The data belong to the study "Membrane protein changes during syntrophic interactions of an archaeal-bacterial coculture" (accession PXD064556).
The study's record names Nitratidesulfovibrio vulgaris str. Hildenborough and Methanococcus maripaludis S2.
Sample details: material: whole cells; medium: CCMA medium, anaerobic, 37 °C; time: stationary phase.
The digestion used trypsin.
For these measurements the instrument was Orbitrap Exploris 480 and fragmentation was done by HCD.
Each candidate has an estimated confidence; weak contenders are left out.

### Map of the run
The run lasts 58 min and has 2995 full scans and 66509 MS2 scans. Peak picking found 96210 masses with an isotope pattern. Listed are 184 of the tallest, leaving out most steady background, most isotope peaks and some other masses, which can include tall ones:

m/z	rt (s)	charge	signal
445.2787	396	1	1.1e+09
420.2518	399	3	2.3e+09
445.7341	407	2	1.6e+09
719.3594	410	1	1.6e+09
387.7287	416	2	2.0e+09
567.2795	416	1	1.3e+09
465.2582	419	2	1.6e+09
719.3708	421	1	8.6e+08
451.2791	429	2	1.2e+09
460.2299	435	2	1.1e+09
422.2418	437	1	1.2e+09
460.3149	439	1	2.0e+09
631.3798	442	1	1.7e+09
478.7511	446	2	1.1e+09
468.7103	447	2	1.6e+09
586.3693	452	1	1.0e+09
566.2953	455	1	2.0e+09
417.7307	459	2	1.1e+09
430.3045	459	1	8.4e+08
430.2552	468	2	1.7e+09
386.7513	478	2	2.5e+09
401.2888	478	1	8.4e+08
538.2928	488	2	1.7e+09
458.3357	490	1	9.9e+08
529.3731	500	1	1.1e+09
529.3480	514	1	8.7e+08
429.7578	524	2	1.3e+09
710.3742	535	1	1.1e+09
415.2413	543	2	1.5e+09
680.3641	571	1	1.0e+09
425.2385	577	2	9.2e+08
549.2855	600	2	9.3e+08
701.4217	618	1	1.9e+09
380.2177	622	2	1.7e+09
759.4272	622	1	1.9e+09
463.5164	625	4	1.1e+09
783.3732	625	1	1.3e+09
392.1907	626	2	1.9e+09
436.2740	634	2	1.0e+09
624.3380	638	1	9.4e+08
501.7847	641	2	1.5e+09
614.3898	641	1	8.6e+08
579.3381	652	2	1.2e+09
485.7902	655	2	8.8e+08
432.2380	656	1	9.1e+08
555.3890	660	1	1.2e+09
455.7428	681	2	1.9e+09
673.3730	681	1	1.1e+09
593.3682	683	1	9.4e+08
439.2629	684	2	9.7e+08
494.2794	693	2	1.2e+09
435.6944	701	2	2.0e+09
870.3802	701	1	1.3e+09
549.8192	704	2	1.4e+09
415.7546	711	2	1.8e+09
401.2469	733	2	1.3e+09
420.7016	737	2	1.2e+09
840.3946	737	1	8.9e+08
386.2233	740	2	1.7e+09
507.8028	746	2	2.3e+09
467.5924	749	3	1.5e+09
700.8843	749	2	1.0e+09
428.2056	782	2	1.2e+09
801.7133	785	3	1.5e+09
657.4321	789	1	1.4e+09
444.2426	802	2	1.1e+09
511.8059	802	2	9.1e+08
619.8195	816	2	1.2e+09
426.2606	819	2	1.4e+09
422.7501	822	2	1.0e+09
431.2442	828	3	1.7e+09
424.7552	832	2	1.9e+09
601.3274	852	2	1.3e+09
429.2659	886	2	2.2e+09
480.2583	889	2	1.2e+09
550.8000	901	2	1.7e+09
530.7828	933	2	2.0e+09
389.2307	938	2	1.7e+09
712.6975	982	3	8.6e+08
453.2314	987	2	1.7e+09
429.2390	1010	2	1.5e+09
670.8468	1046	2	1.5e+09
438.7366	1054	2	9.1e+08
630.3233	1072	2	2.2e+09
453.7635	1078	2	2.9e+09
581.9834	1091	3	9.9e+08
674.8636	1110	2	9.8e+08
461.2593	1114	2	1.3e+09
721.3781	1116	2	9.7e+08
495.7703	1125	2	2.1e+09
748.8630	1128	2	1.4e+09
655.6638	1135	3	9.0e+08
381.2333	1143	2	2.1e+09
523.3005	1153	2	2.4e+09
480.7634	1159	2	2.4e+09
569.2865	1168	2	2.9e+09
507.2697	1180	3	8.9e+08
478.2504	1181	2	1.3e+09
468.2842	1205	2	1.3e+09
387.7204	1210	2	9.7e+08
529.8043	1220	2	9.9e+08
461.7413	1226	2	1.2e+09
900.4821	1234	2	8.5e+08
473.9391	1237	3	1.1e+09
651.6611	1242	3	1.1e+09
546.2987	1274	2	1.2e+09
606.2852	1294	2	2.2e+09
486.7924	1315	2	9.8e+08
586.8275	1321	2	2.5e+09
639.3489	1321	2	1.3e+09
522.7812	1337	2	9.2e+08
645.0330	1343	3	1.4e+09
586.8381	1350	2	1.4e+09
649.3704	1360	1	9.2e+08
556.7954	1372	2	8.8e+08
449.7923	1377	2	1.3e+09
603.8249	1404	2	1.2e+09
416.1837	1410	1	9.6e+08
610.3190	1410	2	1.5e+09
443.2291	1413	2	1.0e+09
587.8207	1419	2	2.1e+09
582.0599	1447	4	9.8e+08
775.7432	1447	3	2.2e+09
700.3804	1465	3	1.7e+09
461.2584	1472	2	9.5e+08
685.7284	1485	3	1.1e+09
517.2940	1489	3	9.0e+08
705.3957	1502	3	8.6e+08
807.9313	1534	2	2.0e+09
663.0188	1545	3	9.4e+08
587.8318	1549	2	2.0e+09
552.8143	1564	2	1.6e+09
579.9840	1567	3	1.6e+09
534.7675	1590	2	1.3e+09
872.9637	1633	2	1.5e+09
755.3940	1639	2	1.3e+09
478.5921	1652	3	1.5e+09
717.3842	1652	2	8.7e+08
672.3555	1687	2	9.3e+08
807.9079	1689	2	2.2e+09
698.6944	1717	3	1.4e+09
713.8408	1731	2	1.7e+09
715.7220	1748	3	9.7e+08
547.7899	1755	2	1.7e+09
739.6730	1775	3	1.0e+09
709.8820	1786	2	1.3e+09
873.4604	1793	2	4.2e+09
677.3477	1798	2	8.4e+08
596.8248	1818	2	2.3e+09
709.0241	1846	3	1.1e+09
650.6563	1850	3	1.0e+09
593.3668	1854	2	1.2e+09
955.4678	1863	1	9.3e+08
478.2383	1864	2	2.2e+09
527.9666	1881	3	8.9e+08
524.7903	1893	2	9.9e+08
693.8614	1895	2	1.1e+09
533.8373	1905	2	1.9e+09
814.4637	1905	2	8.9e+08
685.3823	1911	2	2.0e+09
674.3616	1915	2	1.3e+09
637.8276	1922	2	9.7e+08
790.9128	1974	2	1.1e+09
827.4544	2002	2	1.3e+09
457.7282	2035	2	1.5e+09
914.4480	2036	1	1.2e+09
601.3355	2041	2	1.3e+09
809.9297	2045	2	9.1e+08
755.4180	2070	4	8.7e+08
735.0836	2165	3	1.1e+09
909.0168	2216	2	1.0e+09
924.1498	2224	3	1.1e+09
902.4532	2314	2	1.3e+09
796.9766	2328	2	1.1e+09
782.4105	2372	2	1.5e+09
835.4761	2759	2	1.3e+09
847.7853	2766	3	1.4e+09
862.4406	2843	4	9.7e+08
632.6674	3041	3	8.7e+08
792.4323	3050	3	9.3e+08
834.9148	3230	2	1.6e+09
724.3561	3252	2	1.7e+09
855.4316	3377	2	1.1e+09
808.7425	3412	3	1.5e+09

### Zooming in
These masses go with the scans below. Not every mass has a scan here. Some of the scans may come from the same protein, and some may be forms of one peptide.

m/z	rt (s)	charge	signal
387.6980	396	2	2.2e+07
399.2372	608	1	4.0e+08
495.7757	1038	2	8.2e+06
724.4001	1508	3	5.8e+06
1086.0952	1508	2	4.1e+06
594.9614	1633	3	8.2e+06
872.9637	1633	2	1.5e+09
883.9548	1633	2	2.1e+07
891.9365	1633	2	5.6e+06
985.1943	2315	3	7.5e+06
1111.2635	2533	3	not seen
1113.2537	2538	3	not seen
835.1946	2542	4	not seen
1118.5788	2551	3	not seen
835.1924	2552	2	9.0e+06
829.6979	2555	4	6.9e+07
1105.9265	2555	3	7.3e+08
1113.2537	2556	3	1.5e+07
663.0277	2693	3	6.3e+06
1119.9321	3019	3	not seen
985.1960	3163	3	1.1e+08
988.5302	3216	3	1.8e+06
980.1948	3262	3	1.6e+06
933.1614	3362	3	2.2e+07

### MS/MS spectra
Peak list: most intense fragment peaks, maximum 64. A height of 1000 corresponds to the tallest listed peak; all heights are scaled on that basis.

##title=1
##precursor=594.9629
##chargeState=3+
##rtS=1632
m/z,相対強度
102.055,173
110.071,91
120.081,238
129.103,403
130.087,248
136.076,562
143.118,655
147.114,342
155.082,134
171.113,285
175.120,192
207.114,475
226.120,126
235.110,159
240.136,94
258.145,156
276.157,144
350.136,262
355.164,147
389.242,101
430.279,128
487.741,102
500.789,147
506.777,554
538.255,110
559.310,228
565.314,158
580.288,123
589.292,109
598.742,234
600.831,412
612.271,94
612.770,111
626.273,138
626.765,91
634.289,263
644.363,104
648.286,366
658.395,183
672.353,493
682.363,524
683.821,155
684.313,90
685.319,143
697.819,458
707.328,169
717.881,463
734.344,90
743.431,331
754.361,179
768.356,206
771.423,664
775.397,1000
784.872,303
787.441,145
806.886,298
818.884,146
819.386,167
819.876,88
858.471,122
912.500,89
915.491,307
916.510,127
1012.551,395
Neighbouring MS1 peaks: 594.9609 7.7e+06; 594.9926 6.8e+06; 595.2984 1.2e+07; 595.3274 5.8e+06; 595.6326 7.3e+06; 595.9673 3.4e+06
Fragment matches: 102.06 (immonium E); 120.08 (immonium F); 129.10 (y1-H2O); 130.09 (y1-NH3); 143.12 (a2); 147.11 (y1); 171.11 (b2); 226.12 (int GAP); 258.15 (y2-H2O); 276.16 (y2); 389.24 (y3); 538.26 (y15³⁺); 806.89 (y15²⁺)
Rank 1: AVAQGAPTPESTFVLEK plus a calcium ion in place of two protons (+37.947 Da), site not determined (40%); else another sequence or form (60%)
Source protein: inorganic diphosphatase (ppaC, Q72BJ9, Nitratidesulfovibrio vulgaris), if the peptide is right

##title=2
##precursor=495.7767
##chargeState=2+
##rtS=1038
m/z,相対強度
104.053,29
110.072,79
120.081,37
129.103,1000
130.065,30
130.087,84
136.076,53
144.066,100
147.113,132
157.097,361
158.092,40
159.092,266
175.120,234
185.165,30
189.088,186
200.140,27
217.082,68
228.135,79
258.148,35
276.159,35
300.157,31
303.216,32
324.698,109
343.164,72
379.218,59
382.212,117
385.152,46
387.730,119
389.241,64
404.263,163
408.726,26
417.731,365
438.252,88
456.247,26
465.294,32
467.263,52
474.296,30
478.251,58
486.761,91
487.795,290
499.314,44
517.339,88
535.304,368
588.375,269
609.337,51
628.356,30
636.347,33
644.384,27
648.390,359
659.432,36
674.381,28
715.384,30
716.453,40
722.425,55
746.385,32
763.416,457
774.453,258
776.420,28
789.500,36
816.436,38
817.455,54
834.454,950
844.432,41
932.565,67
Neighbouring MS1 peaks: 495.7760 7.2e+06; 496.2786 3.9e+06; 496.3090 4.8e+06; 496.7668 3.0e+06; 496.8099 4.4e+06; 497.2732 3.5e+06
Fragment matches: 104.05 (immonium M); 129.10 (a2); 157.10 (b2); 158.09 (y1-NH3); 175.12 (y1); 200.14 (a3); 228.14 (b3); 300.16 (int ADL); 303.22 (y2); 324.70 (y5²⁺); 343.16 (b4); 382.21 (y6²⁺); 404.26 (y3); 417.73 (y7²⁺); 456.25 (b5); 467.26 (y8²⁺); 535.30 (y4); 648.39 (y5); 746.39 (y6-NH3); 763.42 (y6); 816.44 (b8); 834.45 (y7)
Rank 1: GVADLMTKR (99%)
Source protein: inorganic diphosphatase (ppaC, Q72BJ9, Nitratidesulfovibrio vulgaris)

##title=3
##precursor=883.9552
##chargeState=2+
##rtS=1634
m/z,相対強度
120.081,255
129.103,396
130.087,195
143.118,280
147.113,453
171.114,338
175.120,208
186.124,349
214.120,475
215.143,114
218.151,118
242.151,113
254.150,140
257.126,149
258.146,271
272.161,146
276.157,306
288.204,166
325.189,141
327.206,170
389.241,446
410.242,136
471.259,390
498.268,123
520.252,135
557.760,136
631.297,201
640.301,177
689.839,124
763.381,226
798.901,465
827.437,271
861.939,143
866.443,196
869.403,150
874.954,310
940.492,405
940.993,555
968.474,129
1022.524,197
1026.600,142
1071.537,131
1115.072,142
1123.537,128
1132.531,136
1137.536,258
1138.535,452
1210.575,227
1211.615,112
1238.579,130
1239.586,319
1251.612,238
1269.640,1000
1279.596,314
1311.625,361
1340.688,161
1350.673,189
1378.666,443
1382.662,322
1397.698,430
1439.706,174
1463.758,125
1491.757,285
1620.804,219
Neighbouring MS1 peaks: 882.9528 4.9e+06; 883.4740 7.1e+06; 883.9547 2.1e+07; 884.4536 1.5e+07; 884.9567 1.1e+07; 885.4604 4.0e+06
Fragment matches: 120.08 (immonium F); 129.10 (y1-H2O); 130.09 (y1-NH3); 143.12 (a2); 147.11 (y1); 171.11 (b2); 242.15 (b3); 257.13 (int AQG); 258.15 (y2-H2O); 276.16 (y2); 389.24 (y3); 498.27 (b6); 763.38 (y14²⁺); 798.90 (y15²⁺); 874.95 (precursor-H2O²⁺); 1071.54 (y9); 1132.53 (b12); 1251.61 (a13); 1269.64 (y11); 1279.60 (b13); 1340.69 (y12); 1350.67 (a14); 1378.67 (b14); 1397.70 (y13); 1463.76 (a15); 1491.76 (b15); 1620.80 (b16)
Rank 1: AVAQGAPTPESTFVLEK with a sodium ion in place of a proton (+21.982 Da) (unlocalised) (90%)
Source protein: inorganic diphosphatase (ppaC, Q72BJ9, Nitratidesulfovibrio vulgaris)

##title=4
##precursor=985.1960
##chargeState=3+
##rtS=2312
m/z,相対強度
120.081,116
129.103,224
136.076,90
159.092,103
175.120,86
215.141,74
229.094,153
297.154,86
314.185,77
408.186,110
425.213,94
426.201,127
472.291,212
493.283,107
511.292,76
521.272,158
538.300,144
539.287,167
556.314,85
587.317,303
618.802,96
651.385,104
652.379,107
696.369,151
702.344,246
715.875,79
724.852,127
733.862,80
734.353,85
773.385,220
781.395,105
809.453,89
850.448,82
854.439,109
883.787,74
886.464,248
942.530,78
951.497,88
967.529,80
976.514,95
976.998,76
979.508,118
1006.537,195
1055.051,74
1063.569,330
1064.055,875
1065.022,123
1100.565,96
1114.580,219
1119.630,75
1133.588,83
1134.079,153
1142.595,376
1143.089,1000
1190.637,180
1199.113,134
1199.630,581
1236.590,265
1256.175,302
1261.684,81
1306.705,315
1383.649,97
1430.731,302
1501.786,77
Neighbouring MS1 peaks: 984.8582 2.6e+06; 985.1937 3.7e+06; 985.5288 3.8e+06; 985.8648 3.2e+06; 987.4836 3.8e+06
Fragment matches: 175.12 (y1); 587.32 (y11-NH3²⁺); 724.85 (b14-H2O²⁺); 733.86 (b14²⁺); 781.40 (b15-H2O²⁺); 850.45 (y7); 951.50 (b9); 979.51 (precursor-NH3³⁺); 1006.54 (y9); 1119.63 (y10); 1190.64 (y11); 1261.68 (y12)
Rank 1: AVLVLGHM[Oxidation]NPDTDSIIAAIGVADLM[Oxidation]TKR (90%)
Source protein: inorganic diphosphatase (ppaC, Q72BJ9, Nitratidesulfovibrio vulgaris)

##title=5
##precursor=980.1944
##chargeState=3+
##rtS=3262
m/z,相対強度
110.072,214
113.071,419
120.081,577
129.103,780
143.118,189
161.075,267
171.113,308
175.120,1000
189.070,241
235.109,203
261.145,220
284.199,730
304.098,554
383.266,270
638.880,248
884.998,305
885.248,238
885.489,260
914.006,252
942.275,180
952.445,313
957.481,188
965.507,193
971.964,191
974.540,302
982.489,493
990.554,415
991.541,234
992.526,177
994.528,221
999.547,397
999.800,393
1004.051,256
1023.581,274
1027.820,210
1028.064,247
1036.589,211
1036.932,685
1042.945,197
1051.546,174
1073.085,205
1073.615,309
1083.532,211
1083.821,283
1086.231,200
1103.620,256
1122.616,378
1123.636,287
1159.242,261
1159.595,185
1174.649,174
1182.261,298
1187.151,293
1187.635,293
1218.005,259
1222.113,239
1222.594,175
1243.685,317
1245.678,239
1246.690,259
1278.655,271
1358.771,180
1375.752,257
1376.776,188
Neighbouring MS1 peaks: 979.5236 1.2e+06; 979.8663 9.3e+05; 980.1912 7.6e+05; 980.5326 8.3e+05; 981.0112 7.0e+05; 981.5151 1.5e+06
Fragment matches: nothing assigned
Rank 1: unidentified

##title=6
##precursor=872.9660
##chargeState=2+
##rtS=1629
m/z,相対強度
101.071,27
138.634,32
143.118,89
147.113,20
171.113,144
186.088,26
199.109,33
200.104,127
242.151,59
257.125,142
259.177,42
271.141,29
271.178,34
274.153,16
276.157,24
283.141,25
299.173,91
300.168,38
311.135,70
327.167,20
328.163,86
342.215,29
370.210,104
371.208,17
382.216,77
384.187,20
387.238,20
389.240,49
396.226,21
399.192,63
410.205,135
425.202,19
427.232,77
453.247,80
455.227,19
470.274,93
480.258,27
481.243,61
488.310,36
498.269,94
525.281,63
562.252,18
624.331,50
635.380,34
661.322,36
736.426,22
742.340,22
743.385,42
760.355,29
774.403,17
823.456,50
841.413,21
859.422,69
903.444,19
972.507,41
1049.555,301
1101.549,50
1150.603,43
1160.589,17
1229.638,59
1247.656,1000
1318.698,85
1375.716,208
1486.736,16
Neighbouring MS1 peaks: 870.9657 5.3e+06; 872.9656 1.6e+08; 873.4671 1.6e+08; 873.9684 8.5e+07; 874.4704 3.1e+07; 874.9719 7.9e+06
Against scan 3, this peptide measures about 21.98 Da lighter. Recurring here: that scan's b2, b3, b6, y1, y2 and y3. Shifted by that mass: scan 3's y9 to 1049.56, y11 to 1247.66, y12 to 1318.70, y13 to 1375.72.
Fragment matches: 101.07 (immonium Q); 143.12 (a2); 147.11 (y1); 171.11 (b2); 186.09 (int QG); 199.11 (int PT); 200.10 (int AQ); 242.15 (b3); 257.13 (int AQG); 276.16 (y2); 299.17 (int VAQ); 327.17 (int GAPT); 328.16 (int AQGA); 342.22 (a4); 370.21 (b4); 389.24 (y3); 410.21 (b5-NH3); 425.20 (int PTPE); 427.23 (b5); 470.27 (a6); 480.26 (b6-H2O); 481.24 (b6-NH3); 488.31 (y4); 498.27 (b6); 525.28 (y9²⁺); 562.25 (int PESTF); 624.33 (y11²⁺); 635.38 (y5); 661.32 (int PESTFV); 736.43 (y6); 743.39 (y14-H2O²⁺); 823.46 (y7); 1049.56 (y9); 1150.60 (y10); 1229.64 (y11-H2O); 1247.66 (y11); 1318.70 (y12); 1375.72 (y13); 1486.74 (y14-NH3)
Rank 1: AVAQGAPTPESTFVLEK (99%)
Source protein: inorganic diphosphatase (ppaC, Q72BJ9, Nitratidesulfovibrio vulgaris)

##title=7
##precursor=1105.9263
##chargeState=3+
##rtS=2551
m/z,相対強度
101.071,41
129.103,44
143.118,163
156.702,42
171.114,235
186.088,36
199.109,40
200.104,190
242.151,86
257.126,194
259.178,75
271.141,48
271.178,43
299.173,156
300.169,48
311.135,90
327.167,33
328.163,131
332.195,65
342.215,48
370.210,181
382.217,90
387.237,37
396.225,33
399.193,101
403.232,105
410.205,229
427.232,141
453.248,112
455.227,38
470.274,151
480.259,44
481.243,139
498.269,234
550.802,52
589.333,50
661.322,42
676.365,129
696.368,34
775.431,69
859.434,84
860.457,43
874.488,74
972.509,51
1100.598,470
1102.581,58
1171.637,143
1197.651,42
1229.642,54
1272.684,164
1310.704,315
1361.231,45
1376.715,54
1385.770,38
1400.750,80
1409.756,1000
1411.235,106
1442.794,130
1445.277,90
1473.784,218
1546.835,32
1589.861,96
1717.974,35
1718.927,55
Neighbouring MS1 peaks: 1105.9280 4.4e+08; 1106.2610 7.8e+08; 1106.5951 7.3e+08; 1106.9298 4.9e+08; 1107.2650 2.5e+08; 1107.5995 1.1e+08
Against scan 6, the neutral mass is about 1570.84 Da heavier. Recurring here: that scan's b2, b3, b4, b5 and b6. Moved by the same mass, divided by the ion's charge: scan 6's y9²⁺ to 1310.70 (y25²⁺ here), y11²⁺ to 1409.76 (y27²⁺ here).
Fragment matches: 101.07 (immonium Q); 129.10 (y1-H2O); 143.12 (a2); 171.11 (b2); 186.09 (int QG); 199.11 (int PT); 200.10 (int AQ); 242.15 (b3); 257.13 (int AQG); 299.17 (int VAQ); 327.17 (int GAPT); 328.16 (int AQGA); 332.20 (y3); 342.22 (a4); 370.21 (b4); 403.23 (y4); 410.21 (b5-NH3); 427.23 (b5); 470.27 (a6); 480.26 (b6-H2O); 481.24 (b6-NH3); 498.27 (b6); 550.80 (y11²⁺); 589.33 (y6); 661.32 (int PESTFV); 676.37 (y7); 696.37 (b8); 775.43 (y8); 1100.60 (y11); 1171.64 (y12); 1197.65 (y23²⁺); 1272.68 (y13); 1310.70 (y25²⁺); 1361.23 (y26²⁺); 1385.77 (y14); 1400.75 (y27-H2O²⁺); 1409.76 (y27²⁺); 1442.79 (y15); 1445.28 (y28²⁺); 1473.78 (y29²⁺); 1589.86 (y16)
Rank 1: AVAQGAPTPESTFVLEKFGLTAPEVVSSVAGQK (99%)
Source protein: inorganic diphosphatase (ppaC, Q72BJ9, Nitratidesulfovibrio vulgaris)

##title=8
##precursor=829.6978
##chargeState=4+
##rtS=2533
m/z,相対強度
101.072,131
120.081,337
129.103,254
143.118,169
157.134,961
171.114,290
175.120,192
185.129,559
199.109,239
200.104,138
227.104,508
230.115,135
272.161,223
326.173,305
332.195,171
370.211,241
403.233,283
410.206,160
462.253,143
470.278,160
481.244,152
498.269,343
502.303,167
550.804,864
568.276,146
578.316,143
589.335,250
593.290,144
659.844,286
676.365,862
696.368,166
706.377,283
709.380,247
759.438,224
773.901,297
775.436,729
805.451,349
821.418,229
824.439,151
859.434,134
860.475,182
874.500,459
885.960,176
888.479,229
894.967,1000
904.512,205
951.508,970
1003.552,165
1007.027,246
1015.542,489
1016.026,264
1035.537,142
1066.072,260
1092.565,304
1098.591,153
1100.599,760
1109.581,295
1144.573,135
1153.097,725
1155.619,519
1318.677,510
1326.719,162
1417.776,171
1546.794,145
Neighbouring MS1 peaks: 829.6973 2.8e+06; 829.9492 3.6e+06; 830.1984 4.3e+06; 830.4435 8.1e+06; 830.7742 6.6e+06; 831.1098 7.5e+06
Same neutral mass as scan 7, at another charge and at about the same time. The peaks in common include that scan's b8, y3, y4, y6, y7, y8, y11 and y11²⁺.
Fragment matches: 101.07 (immonium Q); 120.08 (immonium F); 129.10 (y1-H2O); 143.12 (a2); 171.11 (b2); 326.17 (int PEV); 332.20 (y3); 370.21 (b4); 403.23 (y4); 410.21 (b5-NH3); 470.28 (a6); 481.24 (b6-NH3); 498.27 (b6); 502.30 (y5); 550.80 (y11²⁺); 589.34 (y6); 676.37 (y7); 696.37 (b8); 775.44 (y8); 874.50 (y9); 1003.55 (y10); 1100.60 (y11)
Rank 1: AVAQGAPTPESTFVLEKFGLTAPEVVSSVAGQK (90%)
Source protein: inorganic diphosphatase (ppaC, Q72BJ9, Nitratidesulfovibrio vulgaris)
Probable co-eluting peptide: ALSSTQIELEVYGGHVVLMGMVR [z=3] - 175.12 (y1); 185.13 (b2); 272.16 (b3); 462.25 (y4); 593.29 (y5); 706.38 (y6); 805.45 (y7); 904.51 (y8); 1098.59 (y10); 1155.62 (y11); 1318.68 (y12); 1546.79 (y14)

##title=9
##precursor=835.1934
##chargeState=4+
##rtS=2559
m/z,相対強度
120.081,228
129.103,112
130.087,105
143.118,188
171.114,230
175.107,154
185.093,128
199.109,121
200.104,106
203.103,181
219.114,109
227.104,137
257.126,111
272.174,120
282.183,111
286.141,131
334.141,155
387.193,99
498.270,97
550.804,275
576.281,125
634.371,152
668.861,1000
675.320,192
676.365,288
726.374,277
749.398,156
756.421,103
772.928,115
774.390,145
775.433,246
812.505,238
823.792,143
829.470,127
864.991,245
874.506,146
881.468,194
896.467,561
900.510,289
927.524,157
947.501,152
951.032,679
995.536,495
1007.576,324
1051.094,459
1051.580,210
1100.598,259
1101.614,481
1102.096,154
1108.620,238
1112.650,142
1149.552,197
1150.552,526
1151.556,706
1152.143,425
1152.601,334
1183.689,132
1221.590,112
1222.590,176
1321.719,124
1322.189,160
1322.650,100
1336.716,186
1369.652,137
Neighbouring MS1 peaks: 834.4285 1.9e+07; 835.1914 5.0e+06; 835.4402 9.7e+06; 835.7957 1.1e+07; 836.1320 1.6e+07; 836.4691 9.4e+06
Fragment matches: 120.08 (immonium F); 129.10 (y1-H2O); 130.09 (y1-NH3); 143.12 (a2); 171.11 (b2); 498.27 (b6); 550.80 (y11²⁺); 676.37 (y7); 775.43 (y8); 874.51 (y9); 881.47 (y25³⁺); 947.50 (y27³⁺); 1100.60 (y11)
Rank 1: AVAQGAPTPESTFVLEKFGLTAPEVVSSVAGQK with a sodium ion in place of a proton (+21.982 Da); the site is not settled (40%); else another sequence or form (60%)
Source protein: inorganic diphosphatase (ppaC, Q72BJ9, Nitratidesulfovibrio vulgaris), if the peptide is right

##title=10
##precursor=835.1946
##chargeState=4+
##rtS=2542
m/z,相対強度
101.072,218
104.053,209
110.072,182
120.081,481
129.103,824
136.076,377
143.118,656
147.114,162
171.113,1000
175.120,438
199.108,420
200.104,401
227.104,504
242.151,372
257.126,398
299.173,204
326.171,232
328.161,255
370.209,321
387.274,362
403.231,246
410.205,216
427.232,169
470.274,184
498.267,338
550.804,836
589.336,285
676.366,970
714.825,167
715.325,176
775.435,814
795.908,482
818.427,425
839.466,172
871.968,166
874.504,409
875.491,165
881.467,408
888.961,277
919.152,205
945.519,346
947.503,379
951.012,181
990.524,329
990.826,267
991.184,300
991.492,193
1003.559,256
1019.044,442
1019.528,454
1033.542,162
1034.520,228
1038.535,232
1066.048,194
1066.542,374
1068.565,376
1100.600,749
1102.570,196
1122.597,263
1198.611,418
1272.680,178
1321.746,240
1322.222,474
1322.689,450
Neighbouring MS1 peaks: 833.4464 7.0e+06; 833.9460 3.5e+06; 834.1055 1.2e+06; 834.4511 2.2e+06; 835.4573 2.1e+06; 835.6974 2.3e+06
Fragment matches: 101.07 (immonium Q); 120.08 (immonium F); 129.10 (y1-H2O); 143.12 (a2); 147.11 (y1); 171.11 (b2); 199.11 (int PT); 200.10 (int AQ); 227.10 (int PE); 242.15 (b3); 257.13 (int AQG); 299.17 (int VAQ); 326.17 (int PEV); 328.16 (int AQGA); 370.21 (b4); 403.23 (y4); 410.21 (b5-NH3); 427.23 (b5); 470.27 (a6); 498.27 (b6); 550.80 (y11²⁺); 589.34 (y6); 676.37 (y7); 775.44 (y8); 874.50 (y9); 881.47 (y25³⁺); 947.50 (y27³⁺); 1003.56 (y10); 1033.54 (b20²⁺); 1100.60 (y11); 1272.68 (y13); 1322.69 (b26-H2O²⁺)
Rank 1: AVAQGAPTPESTFVLEKFGLTAPEVVSSVAGQK, carrying a sodium ion in place of a proton (+21.982 Da) at an undetermined site (40%); else another sequence or form (60%)
Source protein: inorganic diphosphatase (ppaC, Q72BJ9, Nitratidesulfovibrio vulgaris), if the peptide is right

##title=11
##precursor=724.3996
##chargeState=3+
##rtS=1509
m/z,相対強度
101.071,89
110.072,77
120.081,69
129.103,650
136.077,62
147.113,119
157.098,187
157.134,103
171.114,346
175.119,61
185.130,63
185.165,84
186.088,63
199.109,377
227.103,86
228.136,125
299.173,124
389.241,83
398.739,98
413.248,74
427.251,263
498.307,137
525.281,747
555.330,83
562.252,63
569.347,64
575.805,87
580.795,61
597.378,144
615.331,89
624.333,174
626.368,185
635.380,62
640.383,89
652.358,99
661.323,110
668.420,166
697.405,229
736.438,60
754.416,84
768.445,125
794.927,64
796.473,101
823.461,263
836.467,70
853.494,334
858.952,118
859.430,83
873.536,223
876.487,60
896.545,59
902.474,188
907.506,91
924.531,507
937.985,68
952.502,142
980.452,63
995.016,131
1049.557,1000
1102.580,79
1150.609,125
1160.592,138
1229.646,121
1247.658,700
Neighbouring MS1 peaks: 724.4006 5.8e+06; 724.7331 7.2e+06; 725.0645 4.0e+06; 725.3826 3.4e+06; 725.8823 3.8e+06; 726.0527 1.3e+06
Compared with scan 6, this peptide measures about 426.26 Da heavier. The peaks in common include that scan's y3, y5, y7, y9, y9²⁺, y10, y11 and y11²⁺. Shifted by that mass: that scan's b2 to 597.38 (b7 here), b4 to 796.47 (b9 here), b5 to 853.49 (b10 here), b6 to 924.53 (b11 here).
Fragment matches: 101.07 (immonium Q); 120.08 (immonium F); 129.10 (a2); 147.11 (y1); 157.10 (b2); 171.11 (int VA); 186.09 (int QG); 199.11 (int PT); 227.10 (int PE); 228.14 (b3); 299.17 (b4); 389.24 (y3); 398.74 (b9²⁺); 427.25 (b10²⁺); 498.31 (b6); 525.28 (y9²⁺); 562.25 (int PESTF); 575.81 (y10²⁺); 597.38 (b7); 615.33 (y11-H2O²⁺); 624.33 (y11²⁺); 635.38 (y5); 661.32 (int PESTFV); 796.47 (b9); 823.46 (y7); 836.47 (b10-NH3); 853.49 (b10); 907.51 (b11-NH3); 924.53 (b11); 952.50 (y8); 1049.56 (y9); 1150.61 (y10); 1229.65 (y11-H2O); 1247.66 (y11)
Rank 1: GVAAKAVAQGAPTPESTFVLEK (99%)
Source protein: inorganic diphosphatase (ppaC, Q72BJ9, Nitratidesulfovibrio vulgaris)

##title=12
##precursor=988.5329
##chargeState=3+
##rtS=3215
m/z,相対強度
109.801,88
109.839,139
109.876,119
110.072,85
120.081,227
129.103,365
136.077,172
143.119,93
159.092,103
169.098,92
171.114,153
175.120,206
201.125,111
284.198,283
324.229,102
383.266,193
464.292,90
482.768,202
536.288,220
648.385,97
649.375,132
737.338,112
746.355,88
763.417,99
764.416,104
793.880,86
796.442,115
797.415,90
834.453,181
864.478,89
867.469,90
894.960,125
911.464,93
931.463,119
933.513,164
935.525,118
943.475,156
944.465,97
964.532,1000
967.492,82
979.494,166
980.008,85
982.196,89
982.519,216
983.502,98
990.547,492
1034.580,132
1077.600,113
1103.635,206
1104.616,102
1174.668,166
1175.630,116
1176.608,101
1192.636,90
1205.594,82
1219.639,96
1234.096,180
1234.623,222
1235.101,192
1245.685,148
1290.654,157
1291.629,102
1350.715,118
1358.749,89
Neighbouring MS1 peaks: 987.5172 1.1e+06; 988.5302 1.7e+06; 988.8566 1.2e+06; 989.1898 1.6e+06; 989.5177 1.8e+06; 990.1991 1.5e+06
Compared with scan 2, the neutral mass is about 1973.04 Da heavier. Shared peaks include scan 2's y1, y5, y6 and y7.
Fragment matches: 110.07 (immonium H); 175.12 (y1); 383.27 (int LVLG); 648.39 (y5); 763.42 (y6); 834.45 (y7); 933.51 (y8); 982.52 (precursor-H2O³⁺); 990.55 (y9); 1103.64 (y10); 1174.67 (y11); 1176.61 (y22-NH3²⁺); 1245.69 (y12); 1290.65 (b12)
Rank 1: [Acetyl]-AVLVLGHMNPDTDSIIAAIGVADLMTKR (90%)
Source protein: inorganic diphosphatase (ppaC, Q72BJ9, Nitratidesulfovibrio vulgaris)

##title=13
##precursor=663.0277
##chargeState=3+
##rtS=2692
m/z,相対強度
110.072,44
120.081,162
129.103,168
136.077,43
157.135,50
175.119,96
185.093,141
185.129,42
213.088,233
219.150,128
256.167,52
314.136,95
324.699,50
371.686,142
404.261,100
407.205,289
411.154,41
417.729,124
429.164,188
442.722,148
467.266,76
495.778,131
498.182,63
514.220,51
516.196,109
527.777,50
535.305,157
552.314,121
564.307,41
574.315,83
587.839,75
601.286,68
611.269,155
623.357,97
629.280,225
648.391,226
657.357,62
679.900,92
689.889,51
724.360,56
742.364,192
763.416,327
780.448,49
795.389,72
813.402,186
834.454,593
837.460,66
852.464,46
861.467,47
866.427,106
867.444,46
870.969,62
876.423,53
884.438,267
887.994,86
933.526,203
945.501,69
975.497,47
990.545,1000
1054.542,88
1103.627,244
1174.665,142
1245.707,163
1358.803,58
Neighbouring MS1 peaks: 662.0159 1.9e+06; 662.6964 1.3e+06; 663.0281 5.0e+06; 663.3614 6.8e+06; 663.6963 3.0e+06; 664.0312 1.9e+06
Relative to scan 2, this peptide measures about 996.52 Da heavier. The peaks in common include scan 2's y3, y4, y5, y5²⁺, y6, y7, y7²⁺ and y8²⁺.
Fragment matches: 157.14 (int IA-CO); 175.12 (y1); 185.09 (a2); 185.13 (int IA); 213.09 (b2); 256.17 (int IAA); 314.14 (b3); 324.70 (y5²⁺); 404.26 (y3); 411.15 (b4-H2O); 417.73 (y7²⁺); 429.16 (b4); 467.27 (y8²⁺); 495.78 (y9²⁺); 498.18 (b5-H2O); 516.20 (b5); 535.31 (y4); 552.31 (y10²⁺); 587.84 (y11²⁺); 601.29 (a6); 611.27 (b6-H2O); 623.36 (y12²⁺); 629.28 (b6); 648.39 (y5); 657.36 (precursor-NH3³⁺); 679.90 (y13²⁺); 724.36 (b7-H2O); 742.36 (b7); 763.42 (y6); 795.39 (b8-H2O); 813.40 (b8); 834.45 (y7); 837.46 (y16²⁺); 866.43 (b9-H2O); 884.44 (b9); 887.99 (y17²⁺); 933.53 (y8); 945.50 (y18²⁺); 990.55 (y9); 1054.54 (b11); 1103.63 (y10); 1174.67 (y11); 1245.71 (y12); 1358.80 (y13)
Rank 1: PDTDSIIAAIGVADLMTKR (99%)
Source protein: inorganic diphosphatase (ppaC, Q72BJ9, Nitratidesulfovibrio vulgaris)

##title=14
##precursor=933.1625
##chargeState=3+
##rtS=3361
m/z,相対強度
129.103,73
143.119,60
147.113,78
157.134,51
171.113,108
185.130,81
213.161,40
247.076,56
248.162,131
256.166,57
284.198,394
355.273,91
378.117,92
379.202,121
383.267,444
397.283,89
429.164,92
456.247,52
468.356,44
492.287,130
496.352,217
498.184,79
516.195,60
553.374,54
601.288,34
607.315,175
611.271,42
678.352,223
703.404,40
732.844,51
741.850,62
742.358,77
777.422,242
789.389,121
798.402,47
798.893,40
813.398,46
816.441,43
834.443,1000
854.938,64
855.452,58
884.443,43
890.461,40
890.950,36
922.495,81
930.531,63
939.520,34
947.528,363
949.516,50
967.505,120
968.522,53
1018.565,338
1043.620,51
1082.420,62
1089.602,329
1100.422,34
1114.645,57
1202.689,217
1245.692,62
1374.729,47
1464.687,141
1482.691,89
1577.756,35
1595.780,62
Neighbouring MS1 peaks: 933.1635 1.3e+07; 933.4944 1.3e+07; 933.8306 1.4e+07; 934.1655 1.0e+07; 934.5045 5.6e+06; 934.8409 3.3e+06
Fragment matches: 129.10 (y1-H2O); 143.12 (a2); 147.11 (y1); 157.13 (int IA-CO); 171.11 (b2); 185.13 (int IA); 213.16 (int VL); 248.16 (y2); 256.17 (int IAA); 284.20 (b3); 355.27 (a4); 379.20 (y3); 383.27 (b4); 429.16 (int PDTD); 468.36 (a5); 492.29 (y4); 496.35 (b5); 516.20 (int PDTDS); 553.37 (b6); 607.32 (y5); 678.35 (y6); 732.84 (b14-H2O²⁺); 741.85 (b14²⁺); 742.36 (b14²⁺ isotope); 777.42 (y7); 789.39 (b15-H2O²⁺); 834.44 (y8); 854.94 (b16²⁺); 890.46 (b17²⁺); 947.53 (y9); 967.51 (b9); 1018.57 (y10); 1089.60 (y11); 1202.69 (y12); 1464.69 (b14-H2O); 1482.69 (b14); 1595.78 (b15)
Rank 1: AVLVLGH[Oxidation]M[Oxidation]NPDTDSIIAAIGVADLMTK (70%); else another sequence or form (30%)
Source protein: inorganic diphosphatase (ppaC, Q72BJ9, Nitratidesulfovibrio vulgaris), if the peptide is right

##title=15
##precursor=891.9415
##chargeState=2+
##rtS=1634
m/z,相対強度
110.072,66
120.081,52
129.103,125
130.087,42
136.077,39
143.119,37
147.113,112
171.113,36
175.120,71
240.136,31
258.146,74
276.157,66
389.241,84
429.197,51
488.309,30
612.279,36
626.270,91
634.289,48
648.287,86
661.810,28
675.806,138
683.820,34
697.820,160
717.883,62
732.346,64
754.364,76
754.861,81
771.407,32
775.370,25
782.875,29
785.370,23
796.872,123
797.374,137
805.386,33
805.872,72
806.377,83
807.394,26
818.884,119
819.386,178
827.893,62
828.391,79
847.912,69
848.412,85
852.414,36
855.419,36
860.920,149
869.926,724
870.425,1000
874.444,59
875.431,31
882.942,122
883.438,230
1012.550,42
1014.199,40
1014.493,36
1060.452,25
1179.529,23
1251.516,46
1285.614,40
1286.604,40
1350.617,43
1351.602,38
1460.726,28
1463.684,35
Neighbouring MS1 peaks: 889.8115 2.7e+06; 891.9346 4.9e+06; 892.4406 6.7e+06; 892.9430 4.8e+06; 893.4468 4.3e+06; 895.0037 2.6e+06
Fragment matches: 120.08 (immonium F); 129.10 (y1-H2O); 130.09 (y1-NH3); 143.12 (a2); 147.11 (y1); 171.11 (b2); 258.15 (y2-H2O); 276.16 (y2); 389.24 (y3); 488.31 (y4); 847.91 (y16-NH3²⁺); 848.41 (y16-NH3²⁺ isotope); 882.94 (precursor-H2O²⁺); 883.44 (precursor-H2O²⁺ isotope); 1285.61 (y11)
Rank 1: AVAQGAPTPESTFVLEK with a potassium ion in place of a proton (+37.956 Da); the site is not settled (40%); else another sequence or form (60%)
Source protein: inorganic diphosphatase (ppaC, Q72BJ9, Nitratidesulfovibrio vulgaris), if the peptide is right

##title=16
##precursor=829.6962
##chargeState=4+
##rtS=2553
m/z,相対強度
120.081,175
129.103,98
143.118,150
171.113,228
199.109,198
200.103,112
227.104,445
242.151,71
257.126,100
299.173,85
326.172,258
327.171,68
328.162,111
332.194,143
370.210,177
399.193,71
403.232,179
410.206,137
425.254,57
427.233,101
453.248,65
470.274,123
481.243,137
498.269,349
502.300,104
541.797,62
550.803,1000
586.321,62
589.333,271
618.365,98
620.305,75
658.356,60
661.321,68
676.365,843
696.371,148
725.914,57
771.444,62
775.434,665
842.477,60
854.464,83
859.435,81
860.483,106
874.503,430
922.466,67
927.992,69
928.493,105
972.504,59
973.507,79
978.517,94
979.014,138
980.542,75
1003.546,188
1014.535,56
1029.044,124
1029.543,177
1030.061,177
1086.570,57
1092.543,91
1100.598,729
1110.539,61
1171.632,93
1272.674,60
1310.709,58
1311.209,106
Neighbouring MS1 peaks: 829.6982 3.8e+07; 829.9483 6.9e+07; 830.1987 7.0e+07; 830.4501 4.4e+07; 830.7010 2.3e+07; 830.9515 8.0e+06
Same neutral mass as scan 7, at another charge and at about the same time. Recurring here: that scan's y6, y7, y8, y11, y11²⁺, y12, y13 and y25²⁺.
Fragment matches: 120.08 (immonium F); 129.10 (y1-H2O); 143.12 (a2); 171.11 (b2); 199.11 (int PT); 200.10 (int AQ); 227.10 (int PE); 242.15 (b3); 257.13 (int AQG); 299.17 (int VAQ); 326.17 (int PEV); 328.16 (int AQGA); 332.19 (y3); 370.21 (b4); 403.23 (y4); 410.21 (b5-NH3); 427.23 (b5); 470.27 (a6); 481.24 (b6-NH3); 498.27 (b6); 502.30 (y5); 541.80 (y11-H2O²⁺); 550.80 (y11²⁺); 586.32 (y12²⁺); 589.33 (y6); 658.36 (y7-H2O); 661.32 (int PESTFV); 676.37 (y7); 696.37 (b8); 775.43 (y8); 874.50 (y9); 922.47 (b10); 928.49 (b18-H2O²⁺); 980.54 (y19²⁺); 1003.55 (y10); 1092.54 (b12-H2O); 1100.60 (y11); 1110.54 (b12); 1171.63 (y12); 1272.67 (y13); 1310.71 (y25²⁺); 1311.21 (y25²⁺ isotope)
Rank 1: AVAQGAPTPESTFVLEKFGLTAPEVVSSVAGQK (99%)
Source protein: inorganic diphosphatase (ppaC, Q72BJ9, Nitratidesulfovibrio vulgaris)

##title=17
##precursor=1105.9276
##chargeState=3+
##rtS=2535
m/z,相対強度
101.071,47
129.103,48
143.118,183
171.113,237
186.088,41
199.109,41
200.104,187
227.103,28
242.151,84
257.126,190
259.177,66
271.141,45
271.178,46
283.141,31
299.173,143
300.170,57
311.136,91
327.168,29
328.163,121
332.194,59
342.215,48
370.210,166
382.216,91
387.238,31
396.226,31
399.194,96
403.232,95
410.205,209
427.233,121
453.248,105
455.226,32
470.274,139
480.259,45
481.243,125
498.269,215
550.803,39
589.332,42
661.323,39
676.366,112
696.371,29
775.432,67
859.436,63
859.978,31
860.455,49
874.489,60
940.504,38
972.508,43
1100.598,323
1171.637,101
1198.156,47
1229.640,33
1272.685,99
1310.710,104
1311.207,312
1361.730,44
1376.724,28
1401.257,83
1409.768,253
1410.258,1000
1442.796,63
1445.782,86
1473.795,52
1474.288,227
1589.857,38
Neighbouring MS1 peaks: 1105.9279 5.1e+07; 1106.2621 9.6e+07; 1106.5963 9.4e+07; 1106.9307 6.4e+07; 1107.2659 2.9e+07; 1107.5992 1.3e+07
The same neutral mass as scan 8, at another charge and at about the same time. The peaks in common include scan 8's b8, y3, y4, y6, y7, y8, y11 and y11²⁺.
Fragment matches: 101.07 (immonium Q); 129.10 (y1-H2O); 143.12 (a2); 171.11 (b2); 186.09 (int QG); 199.11 (int PT); 200.10 (int AQ); 227.10 (int PE); 242.15 (b3); 257.13 (int AQG); 299.17 (int VAQ); 327.17 (int GAPT); 328.16 (int AQGA); 332.19 (y3); 342.22 (a4); 370.21 (b4); 403.23 (y4); 410.21 (b5-NH3); 427.23 (b5); 470.27 (a6); 480.26 (b6-H2O); 481.24 (b6-NH3); 498.27 (b6); 550.80 (y11²⁺); 589.33 (y6); 661.32 (int PESTFV); 676.37 (y7); 696.37 (b8); 775.43 (y8); 1100.60 (y11); 1171.64 (y12); 1272.69 (y13); 1310.71 (y25²⁺); 1311.21 (y25²⁺ isotope); 1442.80 (y15); 1473.80 (y29²⁺); 1589.86 (y16)
Rank 1: AVAQGAPTPESTFVLEKFGLTAPEVVSSVAGQK (99%)
Source protein: inorganic diphosphatase (ppaC, Q72BJ9, Nitratidesulfovibrio vulgaris)

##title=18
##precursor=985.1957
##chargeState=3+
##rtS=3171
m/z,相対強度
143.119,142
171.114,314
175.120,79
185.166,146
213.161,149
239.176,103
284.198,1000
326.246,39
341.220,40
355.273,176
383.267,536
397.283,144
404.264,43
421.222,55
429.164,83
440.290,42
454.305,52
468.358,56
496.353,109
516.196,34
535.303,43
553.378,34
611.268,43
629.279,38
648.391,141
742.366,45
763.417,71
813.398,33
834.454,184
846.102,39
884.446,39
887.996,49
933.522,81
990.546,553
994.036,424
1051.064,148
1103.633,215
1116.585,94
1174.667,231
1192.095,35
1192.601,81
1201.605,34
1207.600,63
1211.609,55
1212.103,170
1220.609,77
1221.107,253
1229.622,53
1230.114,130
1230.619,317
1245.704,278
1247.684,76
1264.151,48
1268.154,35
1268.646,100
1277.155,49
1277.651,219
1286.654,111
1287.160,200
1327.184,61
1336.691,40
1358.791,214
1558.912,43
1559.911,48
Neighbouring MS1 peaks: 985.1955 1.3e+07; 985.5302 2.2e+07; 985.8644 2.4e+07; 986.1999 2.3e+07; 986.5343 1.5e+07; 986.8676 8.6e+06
Relative to scan 12, this peptide measures about 10.01 Da lighter. Shared peaks include scan 12's y5, y6, y7, y8, y9, y10, y11 and y12.
Fragment matches: 143.12 (a2); 171.11 (b2); 175.12 (y1); 185.17 (int VL-CO); 213.16 (int VL); 284.20 (b3); 326.25 (int LVL); 341.22 (int AIGV); 355.27 (a4); 383.27 (b4); 404.26 (y3); 429.16 (int PDTD); 468.36 (a5); 496.35 (b5); 516.20 (int PDTDS); 535.30 (y4); 553.38 (b6); 629.28 (int PDTDSI); 648.39 (y5); 763.42 (y6); 834.45 (y7); 888.00 (y17²⁺); 933.52 (y8); 990.55 (y9); 994.04 (y19²⁺); 1051.06 (y20²⁺); 1103.63 (y10); 1174.67 (y11); 1192.10 (y22-H2O²⁺); 1192.60 (y22-NH3²⁺); 1220.61 (y23-H2O²⁺); 1221.11 (y23-NH3²⁺); 1229.62 (y23²⁺); 1230.11 (y23²⁺ isotope); 1230.62 (y23²⁺ 2nd isotope); 1245.70 (y12); 1277.16 (y24-H2O²⁺); 1277.65 (y24-NH3²⁺); 1327.18 (y25-NH3²⁺); 1358.79 (y13); 1558.91 (y15); 1559.91 (y15 isotope)
Rank 1: AVLVLGH[Oxidation]M[Oxidation]NPDTDSIIAAIGVADLMTKR (95%)
Source protein: inorganic diphosphatase (ppaC, Q72BJ9, Nitratidesulfovibrio vulgaris)

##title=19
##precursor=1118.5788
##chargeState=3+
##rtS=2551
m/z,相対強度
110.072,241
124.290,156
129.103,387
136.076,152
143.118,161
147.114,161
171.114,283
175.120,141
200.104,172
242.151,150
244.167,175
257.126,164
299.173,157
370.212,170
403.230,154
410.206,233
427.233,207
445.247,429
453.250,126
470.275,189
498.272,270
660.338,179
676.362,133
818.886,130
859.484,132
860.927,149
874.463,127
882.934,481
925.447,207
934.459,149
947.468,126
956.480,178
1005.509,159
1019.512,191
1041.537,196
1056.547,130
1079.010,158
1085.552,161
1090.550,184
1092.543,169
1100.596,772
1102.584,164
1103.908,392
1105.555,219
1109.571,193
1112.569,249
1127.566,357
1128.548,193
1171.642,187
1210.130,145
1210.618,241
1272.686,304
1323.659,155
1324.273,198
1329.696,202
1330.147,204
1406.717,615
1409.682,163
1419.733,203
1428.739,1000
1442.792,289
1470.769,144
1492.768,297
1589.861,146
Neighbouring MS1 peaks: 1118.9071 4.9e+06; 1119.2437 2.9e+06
Fragment matches: 129.10 (y1-H2O); 143.12 (a2); 147.11 (y1); 171.11 (b2); 200.10 (int AQ); 242.15 (b3); 257.13 (int AQG); 299.17 (int VAQ); 370.21 (b4); 403.23 (y4); 410.21 (b5-NH3); 427.23 (b5); 470.28 (a6); 498.27 (b6); 676.36 (y7); 859.48 (y17²⁺); 882.93 (b17²⁺); 947.47 (b18-H2O²⁺); 956.48 (b18²⁺); 1041.54 (b20²⁺); 1100.60 (y11); 1112.57 (precursor-H2O³⁺); 1127.57 (b22²⁺); 1171.64 (y12); 1272.69 (y13); 1329.70 (y25²⁺); 1419.73 (y27-H2O²⁺); 1428.74 (y27²⁺); 1442.79 (y15); 1492.77 (y29²⁺); 1589.86 (y16)
Rank 1: AVAQGAPTPESTFVLEKFGLTAPEVVSSVAGQK and a potassium ion in place of a proton (+37.956 Da), position not fixed by the fragments (40%); else another sequence or form (60%)
Source protein: inorganic diphosphatase (ppaC, Q72BJ9, Nitratidesulfovibrio vulgaris), if the peptide is right

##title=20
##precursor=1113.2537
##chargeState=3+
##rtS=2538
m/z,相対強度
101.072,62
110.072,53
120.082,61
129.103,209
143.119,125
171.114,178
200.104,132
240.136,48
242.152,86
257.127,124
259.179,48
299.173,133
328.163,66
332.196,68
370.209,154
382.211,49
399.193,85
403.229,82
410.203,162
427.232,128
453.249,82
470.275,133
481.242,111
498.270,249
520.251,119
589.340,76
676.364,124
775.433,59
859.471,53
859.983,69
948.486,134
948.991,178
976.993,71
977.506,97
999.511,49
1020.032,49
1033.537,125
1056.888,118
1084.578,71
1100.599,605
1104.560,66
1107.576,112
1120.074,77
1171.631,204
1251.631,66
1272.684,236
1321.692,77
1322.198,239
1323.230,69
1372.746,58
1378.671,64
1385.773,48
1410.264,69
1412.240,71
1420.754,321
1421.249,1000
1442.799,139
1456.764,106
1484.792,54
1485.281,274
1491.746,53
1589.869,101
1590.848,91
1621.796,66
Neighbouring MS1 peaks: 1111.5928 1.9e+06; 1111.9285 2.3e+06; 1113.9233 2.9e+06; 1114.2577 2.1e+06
Relative to scan 8, the neutral mass is about 21.98 Da heavier. Recurring here: scan 8's b4, b6, y3, y4, y6, y7, y8 and y11.
Fragment matches: 101.07 (immonium Q); 120.08 (immonium F); 129.10 (y1-H2O); 143.12 (a2); 171.11 (b2); 200.10 (int AQ); 242.15 (b3); 257.13 (int AQG); 299.17 (int VAQ); 328.16 (int AQGA); 332.20 (y3); 370.21 (b4); 403.23 (y4); 410.20 (b5-NH3); 427.23 (b5); 470.28 (a6); 481.24 (b6-NH3); 498.27 (b6); 589.34 (y6); 676.36 (y7); 775.43 (y8); 859.47 (y17²⁺); 948.49 (b18²⁺); 948.99 (b18²⁺ isotope); 976.99 (b19²⁺); 1033.54 (b20²⁺); 1100.60 (y11); 1107.58 (precursor-NH3³⁺); 1171.63 (y12); 1272.68 (y13); 1321.69 (y25²⁺); 1378.67 (b14); 1385.77 (y14); 1412.24 (y27-NH3²⁺); 1420.75 (y27²⁺); 1421.25 (y27²⁺ isotope); 1442.80 (y15); 1484.79 (y29²⁺); 1491.75 (b15); 1589.87 (y16)
Rank 1: AVAQGAPTPESTFVLEKFGLTAPEVVSSVAGQK + a sodium ion in place of a proton (+21.982 Da) (site open) (90%)
Source protein: inorganic diphosphatase (ppaC, Q72BJ9, Nitratidesulfovibrio vulgaris)

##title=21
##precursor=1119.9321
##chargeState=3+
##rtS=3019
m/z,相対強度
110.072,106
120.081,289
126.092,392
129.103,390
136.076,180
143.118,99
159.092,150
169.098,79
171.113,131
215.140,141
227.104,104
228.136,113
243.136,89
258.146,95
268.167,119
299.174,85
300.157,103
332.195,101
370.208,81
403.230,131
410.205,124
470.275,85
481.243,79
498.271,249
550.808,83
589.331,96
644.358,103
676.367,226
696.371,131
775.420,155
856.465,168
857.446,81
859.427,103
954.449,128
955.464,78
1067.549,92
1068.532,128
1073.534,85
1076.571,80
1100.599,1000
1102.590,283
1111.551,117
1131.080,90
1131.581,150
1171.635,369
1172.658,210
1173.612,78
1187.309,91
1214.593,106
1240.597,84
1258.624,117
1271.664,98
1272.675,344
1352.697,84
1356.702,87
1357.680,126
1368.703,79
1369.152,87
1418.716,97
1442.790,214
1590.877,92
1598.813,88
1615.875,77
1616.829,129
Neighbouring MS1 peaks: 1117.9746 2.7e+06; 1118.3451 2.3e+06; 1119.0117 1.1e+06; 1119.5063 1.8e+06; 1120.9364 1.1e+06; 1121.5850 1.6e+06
Against scan 8, this peptide measures about 42.01 Da heavier. Shared peaks include that scan's b8, y3, y4, y6, y7, y8, y11 and y11²⁺.
Fragment matches: 120.08 (immonium F); 126.09 (immonium K(ac)-NH3); 129.10 (y1-H2O); 143.12 (a2); 169.10 (int AP); 171.11 (b2); 215.14 (int LT); 227.10 (int PE); 228.14 (int VAG); 243.14 (y5-NH3²⁺); 258.15 (y2-NH3); 299.17 (int VAQ); 300.16 (int EK[Acetyl]); 332.20 (y3); 370.21 (b4); 403.23 (y4); 410.21 (b5-NH3); 470.28 (a6); 481.24 (b6-NH3); 498.27 (b6); 550.81 (y11²⁺); 589.33 (y6); 676.37 (y7); 696.37 (b8); 775.42 (y8); 1100.60 (y11); 1171.64 (y12); 1240.60 (b13-NH3); 1272.68 (y13); 1356.70 (b14); 1442.79 (y15); 1598.81 (b16)
Rank 1: AVAQGAPTPESTFVLEK[Acetyl]FGLTAPEVVSSVAGQK (90%)
Source protein: inorganic diphosphatase (ppaC, Q72BJ9, Nitratidesulfovibrio vulgaris)

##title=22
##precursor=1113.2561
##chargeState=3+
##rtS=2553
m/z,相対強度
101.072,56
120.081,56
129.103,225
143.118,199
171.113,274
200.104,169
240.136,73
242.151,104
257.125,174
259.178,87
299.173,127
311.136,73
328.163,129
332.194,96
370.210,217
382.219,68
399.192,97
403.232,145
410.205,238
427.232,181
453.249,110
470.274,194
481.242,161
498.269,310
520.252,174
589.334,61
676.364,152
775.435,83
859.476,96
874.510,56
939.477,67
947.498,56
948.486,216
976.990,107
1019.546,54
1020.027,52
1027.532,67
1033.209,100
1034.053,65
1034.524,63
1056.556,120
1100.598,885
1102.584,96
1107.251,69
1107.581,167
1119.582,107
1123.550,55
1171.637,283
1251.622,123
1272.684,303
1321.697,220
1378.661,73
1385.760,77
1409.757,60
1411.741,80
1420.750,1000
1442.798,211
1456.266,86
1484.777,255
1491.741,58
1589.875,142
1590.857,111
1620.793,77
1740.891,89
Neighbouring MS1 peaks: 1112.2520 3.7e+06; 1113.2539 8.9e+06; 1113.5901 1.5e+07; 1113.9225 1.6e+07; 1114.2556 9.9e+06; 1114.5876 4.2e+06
Same precursor as scan 20 and at about the same time. Shared peaks include scan 20's y13, y14, y15, y16, y17²⁺, y25²⁺, y27²⁺ and y29²⁺.
Fragment matches: 101.07 (immonium Q); 120.08 (immonium F); 129.10 (y1-H2O); 143.12 (a2); 171.11 (b2); 200.10 (int AQ); 242.15 (b3); 257.13 (int AQG); 299.17 (int VAQ); 328.16 (int AQGA); 332.19 (y3); 370.21 (b4); 399.19 (int TAPE); 403.23 (y4); 410.21 (b5-NH3); 427.23 (b5); 470.27 (a6); 481.24 (b6-NH3); 498.27 (b6); 589.33 (y6); 676.36 (y7); 775.44 (y8); 859.48 (y17²⁺); 874.51 (y9); 939.48 (b18-H2O²⁺); 948.49 (b18²⁺); 976.99 (b19²⁺); 1056.56 (y31³⁺); 1100.60 (y11); 1107.25 (precursor-H2O³⁺); 1107.58 (precursor-NH3³⁺); 1119.58 (b22²⁺); 1171.64 (y12); 1272.68 (y13); 1321.70 (y25²⁺); 1378.66 (b14); 1385.76 (y14); 1411.74 (y27-H2O²⁺); 1420.75 (y27²⁺); 1442.80 (y15); 1456.27 (y28²⁺); 1484.78 (y29²⁺); 1491.74 (b15); 1589.88 (y16); 1620.79 (b16)
Rank 1: AVAQGAPTPESTFVLEKFGLTAPEVVSSVAGQK, carrying a sodium ion in place of a proton (+21.982 Da) at an undetermined site (90%)
Source protein: inorganic diphosphatase (ppaC, Q72BJ9, Nitratidesulfovibrio vulgaris)

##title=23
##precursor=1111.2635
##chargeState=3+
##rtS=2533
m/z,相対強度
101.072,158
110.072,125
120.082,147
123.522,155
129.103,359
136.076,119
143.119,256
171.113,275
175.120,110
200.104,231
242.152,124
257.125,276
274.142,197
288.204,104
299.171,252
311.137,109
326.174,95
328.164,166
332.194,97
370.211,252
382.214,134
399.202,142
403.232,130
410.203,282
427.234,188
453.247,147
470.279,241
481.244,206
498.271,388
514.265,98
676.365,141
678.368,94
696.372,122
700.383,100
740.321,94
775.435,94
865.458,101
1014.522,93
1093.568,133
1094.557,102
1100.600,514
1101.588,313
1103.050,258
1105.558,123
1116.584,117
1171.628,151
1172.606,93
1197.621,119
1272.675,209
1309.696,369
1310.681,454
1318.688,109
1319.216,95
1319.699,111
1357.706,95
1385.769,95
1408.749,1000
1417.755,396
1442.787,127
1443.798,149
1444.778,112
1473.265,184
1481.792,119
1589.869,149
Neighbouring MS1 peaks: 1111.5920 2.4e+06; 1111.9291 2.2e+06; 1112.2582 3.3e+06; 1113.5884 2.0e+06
Against scan 8, the neutral mass is about 16.01 Da heavier. Shared peaks include scan 8's b4, b6, b8, y3, y4, y7, y8 and y11.
Fragment matches: 101.07 (immonium Q); 120.08 (immonium F); 129.10 (y1-H2O); 143.12 (a2); 171.11 (b2); 200.10 (int AQ); 242.15 (b3); 257.13 (int AQG); 274.14 (int VSS); 299.17 (int VAQ); 326.17 (int PEV); 328.16 (int AQGA); 332.19 (y3); 370.21 (b4); 403.23 (y4); 410.20 (b5-NH3); 427.23 (b5); 481.24 (b6-NH3); 498.27 (b6); 676.37 (y7); 678.37 (b8-H2O); 696.37 (b8); 775.44 (y8); 1100.60 (y11); 1116.58 (b22²⁺); 1171.63 (y12); 1272.68 (y13); 1309.70 (y25-H2O²⁺); 1318.69 (y25²⁺); 1319.70 (b26-H2O²⁺); 1385.77 (y14); 1408.75 (y27-H2O²⁺); 1417.76 (y27²⁺); 1442.79 (y15); 1443.80 (y15 isotope); 1444.78 (y28-NH3²⁺); 1473.27 (y29-NH3²⁺); 1481.79 (y29²⁺); 1589.87 (y16)
Rank 1: AVAQGAPTP[Oxidation]ESTFVLEKFGLTAPEVVSSVAGQK (65%); else another sequence or form (35%)
Source protein: inorganic diphosphatase (ppaC, Q72BJ9, Nitratidesulfovibrio vulgaris), if the peptide is right

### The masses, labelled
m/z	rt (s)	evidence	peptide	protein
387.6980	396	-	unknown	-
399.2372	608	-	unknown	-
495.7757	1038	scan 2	GVADLMTKR	ppaC
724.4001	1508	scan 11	GVAAKAVAQGAPTPESTFVLEK	ppaC
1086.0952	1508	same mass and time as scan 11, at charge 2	GVAAKAVAQGAPTPESTFVLEK	ppaC
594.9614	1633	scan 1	AVAQGAPTPESTFVLEK, carrying a calcium ion in place of two protons (+37.947 Da) at an undetermined site (only a guess)	ppaC, if the peptide is right
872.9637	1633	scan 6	AVAQGAPTPESTFVLEK	ppaC
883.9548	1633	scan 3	AVAQGAPTPESTFVLEK with a sodium ion in place of a proton (+21.982 Da); the site is not settled	ppaC
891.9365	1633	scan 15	AVAQGAPTPESTFVLEK and a potassium ion in place of a proton (+37.956 Da), position not fixed by the fragments (only a guess)	ppaC, if the peptide is right
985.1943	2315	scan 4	AVLVLGHM[Oxidation]NPDTDSIIAAIGVADLM[Oxidation]TKR	ppaC
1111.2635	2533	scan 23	AVAQGAPTP[Oxidation]ESTFVLEKFGLTAPEVVSSVAGQK (uncertain)	ppaC, if the peptide is right
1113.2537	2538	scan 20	AVAQGAPTPESTFVLEKFGLTAPEVVSSVAGQK with a sodium ion in place of a proton (+21.982 Da) (unlocalised)	ppaC
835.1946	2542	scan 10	AVAQGAPTPESTFVLEKFGLTAPEVVSSVAGQK + a sodium ion in place of a proton (+21.982 Da) (site open) (only a guess)	ppaC, if the peptide is right
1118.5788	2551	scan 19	AVAQGAPTPESTFVLEKFGLTAPEVVSSVAGQK and a potassium ion in place of a proton (+37.956 Da), position not fixed by the fragments (only a guess)	ppaC, if the peptide is right
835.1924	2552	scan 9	AVAQGAPTPESTFVLEKFGLTAPEVVSSVAGQK with a sodium ion in place of a proton (+21.982 Da); the site is not settled (only a guess)	ppaC, if the peptide is right
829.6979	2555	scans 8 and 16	AVAQGAPTPESTFVLEKFGLTAPEVVSSVAGQK	ppaC
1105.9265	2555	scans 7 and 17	AVAQGAPTPESTFVLEKFGLTAPEVVSSVAGQK	ppaC
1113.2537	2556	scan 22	AVAQGAPTPESTFVLEKFGLTAPEVVSSVAGQK with a sodium ion in place of a proton (+21.982 Da) (unlocalised)	ppaC
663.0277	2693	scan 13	PDTDSIIAAIGVADLMTKR	ppaC
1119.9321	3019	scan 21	AVAQGAPTPESTFVLEK[Acetyl]FGLTAPEVVSSVAGQK	ppaC
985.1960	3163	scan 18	AVLVLGH[Oxidation]M[Oxidation]NPDTDSIIAAIGVADLMTKR	ppaC
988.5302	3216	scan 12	[Acetyl]-AVLVLGHMNPDTDSIIAAIGVADLMTKR	ppaC
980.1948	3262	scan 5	unknown	-
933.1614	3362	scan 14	AVLVLGH[Oxidation]M[Oxidation]NPDTDSIIAAIGVADLMTK (uncertain)	ppaC, if the peptide is right

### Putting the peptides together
- Scans 2, 3, 4, 6, 7, 8, 11, 12, 13, 16, 17, 18, 20, 21 and 22: 6 peptides of inorganic diphosphatase (ppaC, Q72BJ9, Nitratidesulfovibrio vulgaris). These scans cover residues 2-67 of its 306 residues. Scans 1, 9, 10, 14, 15, 19 and 23 may belong here too.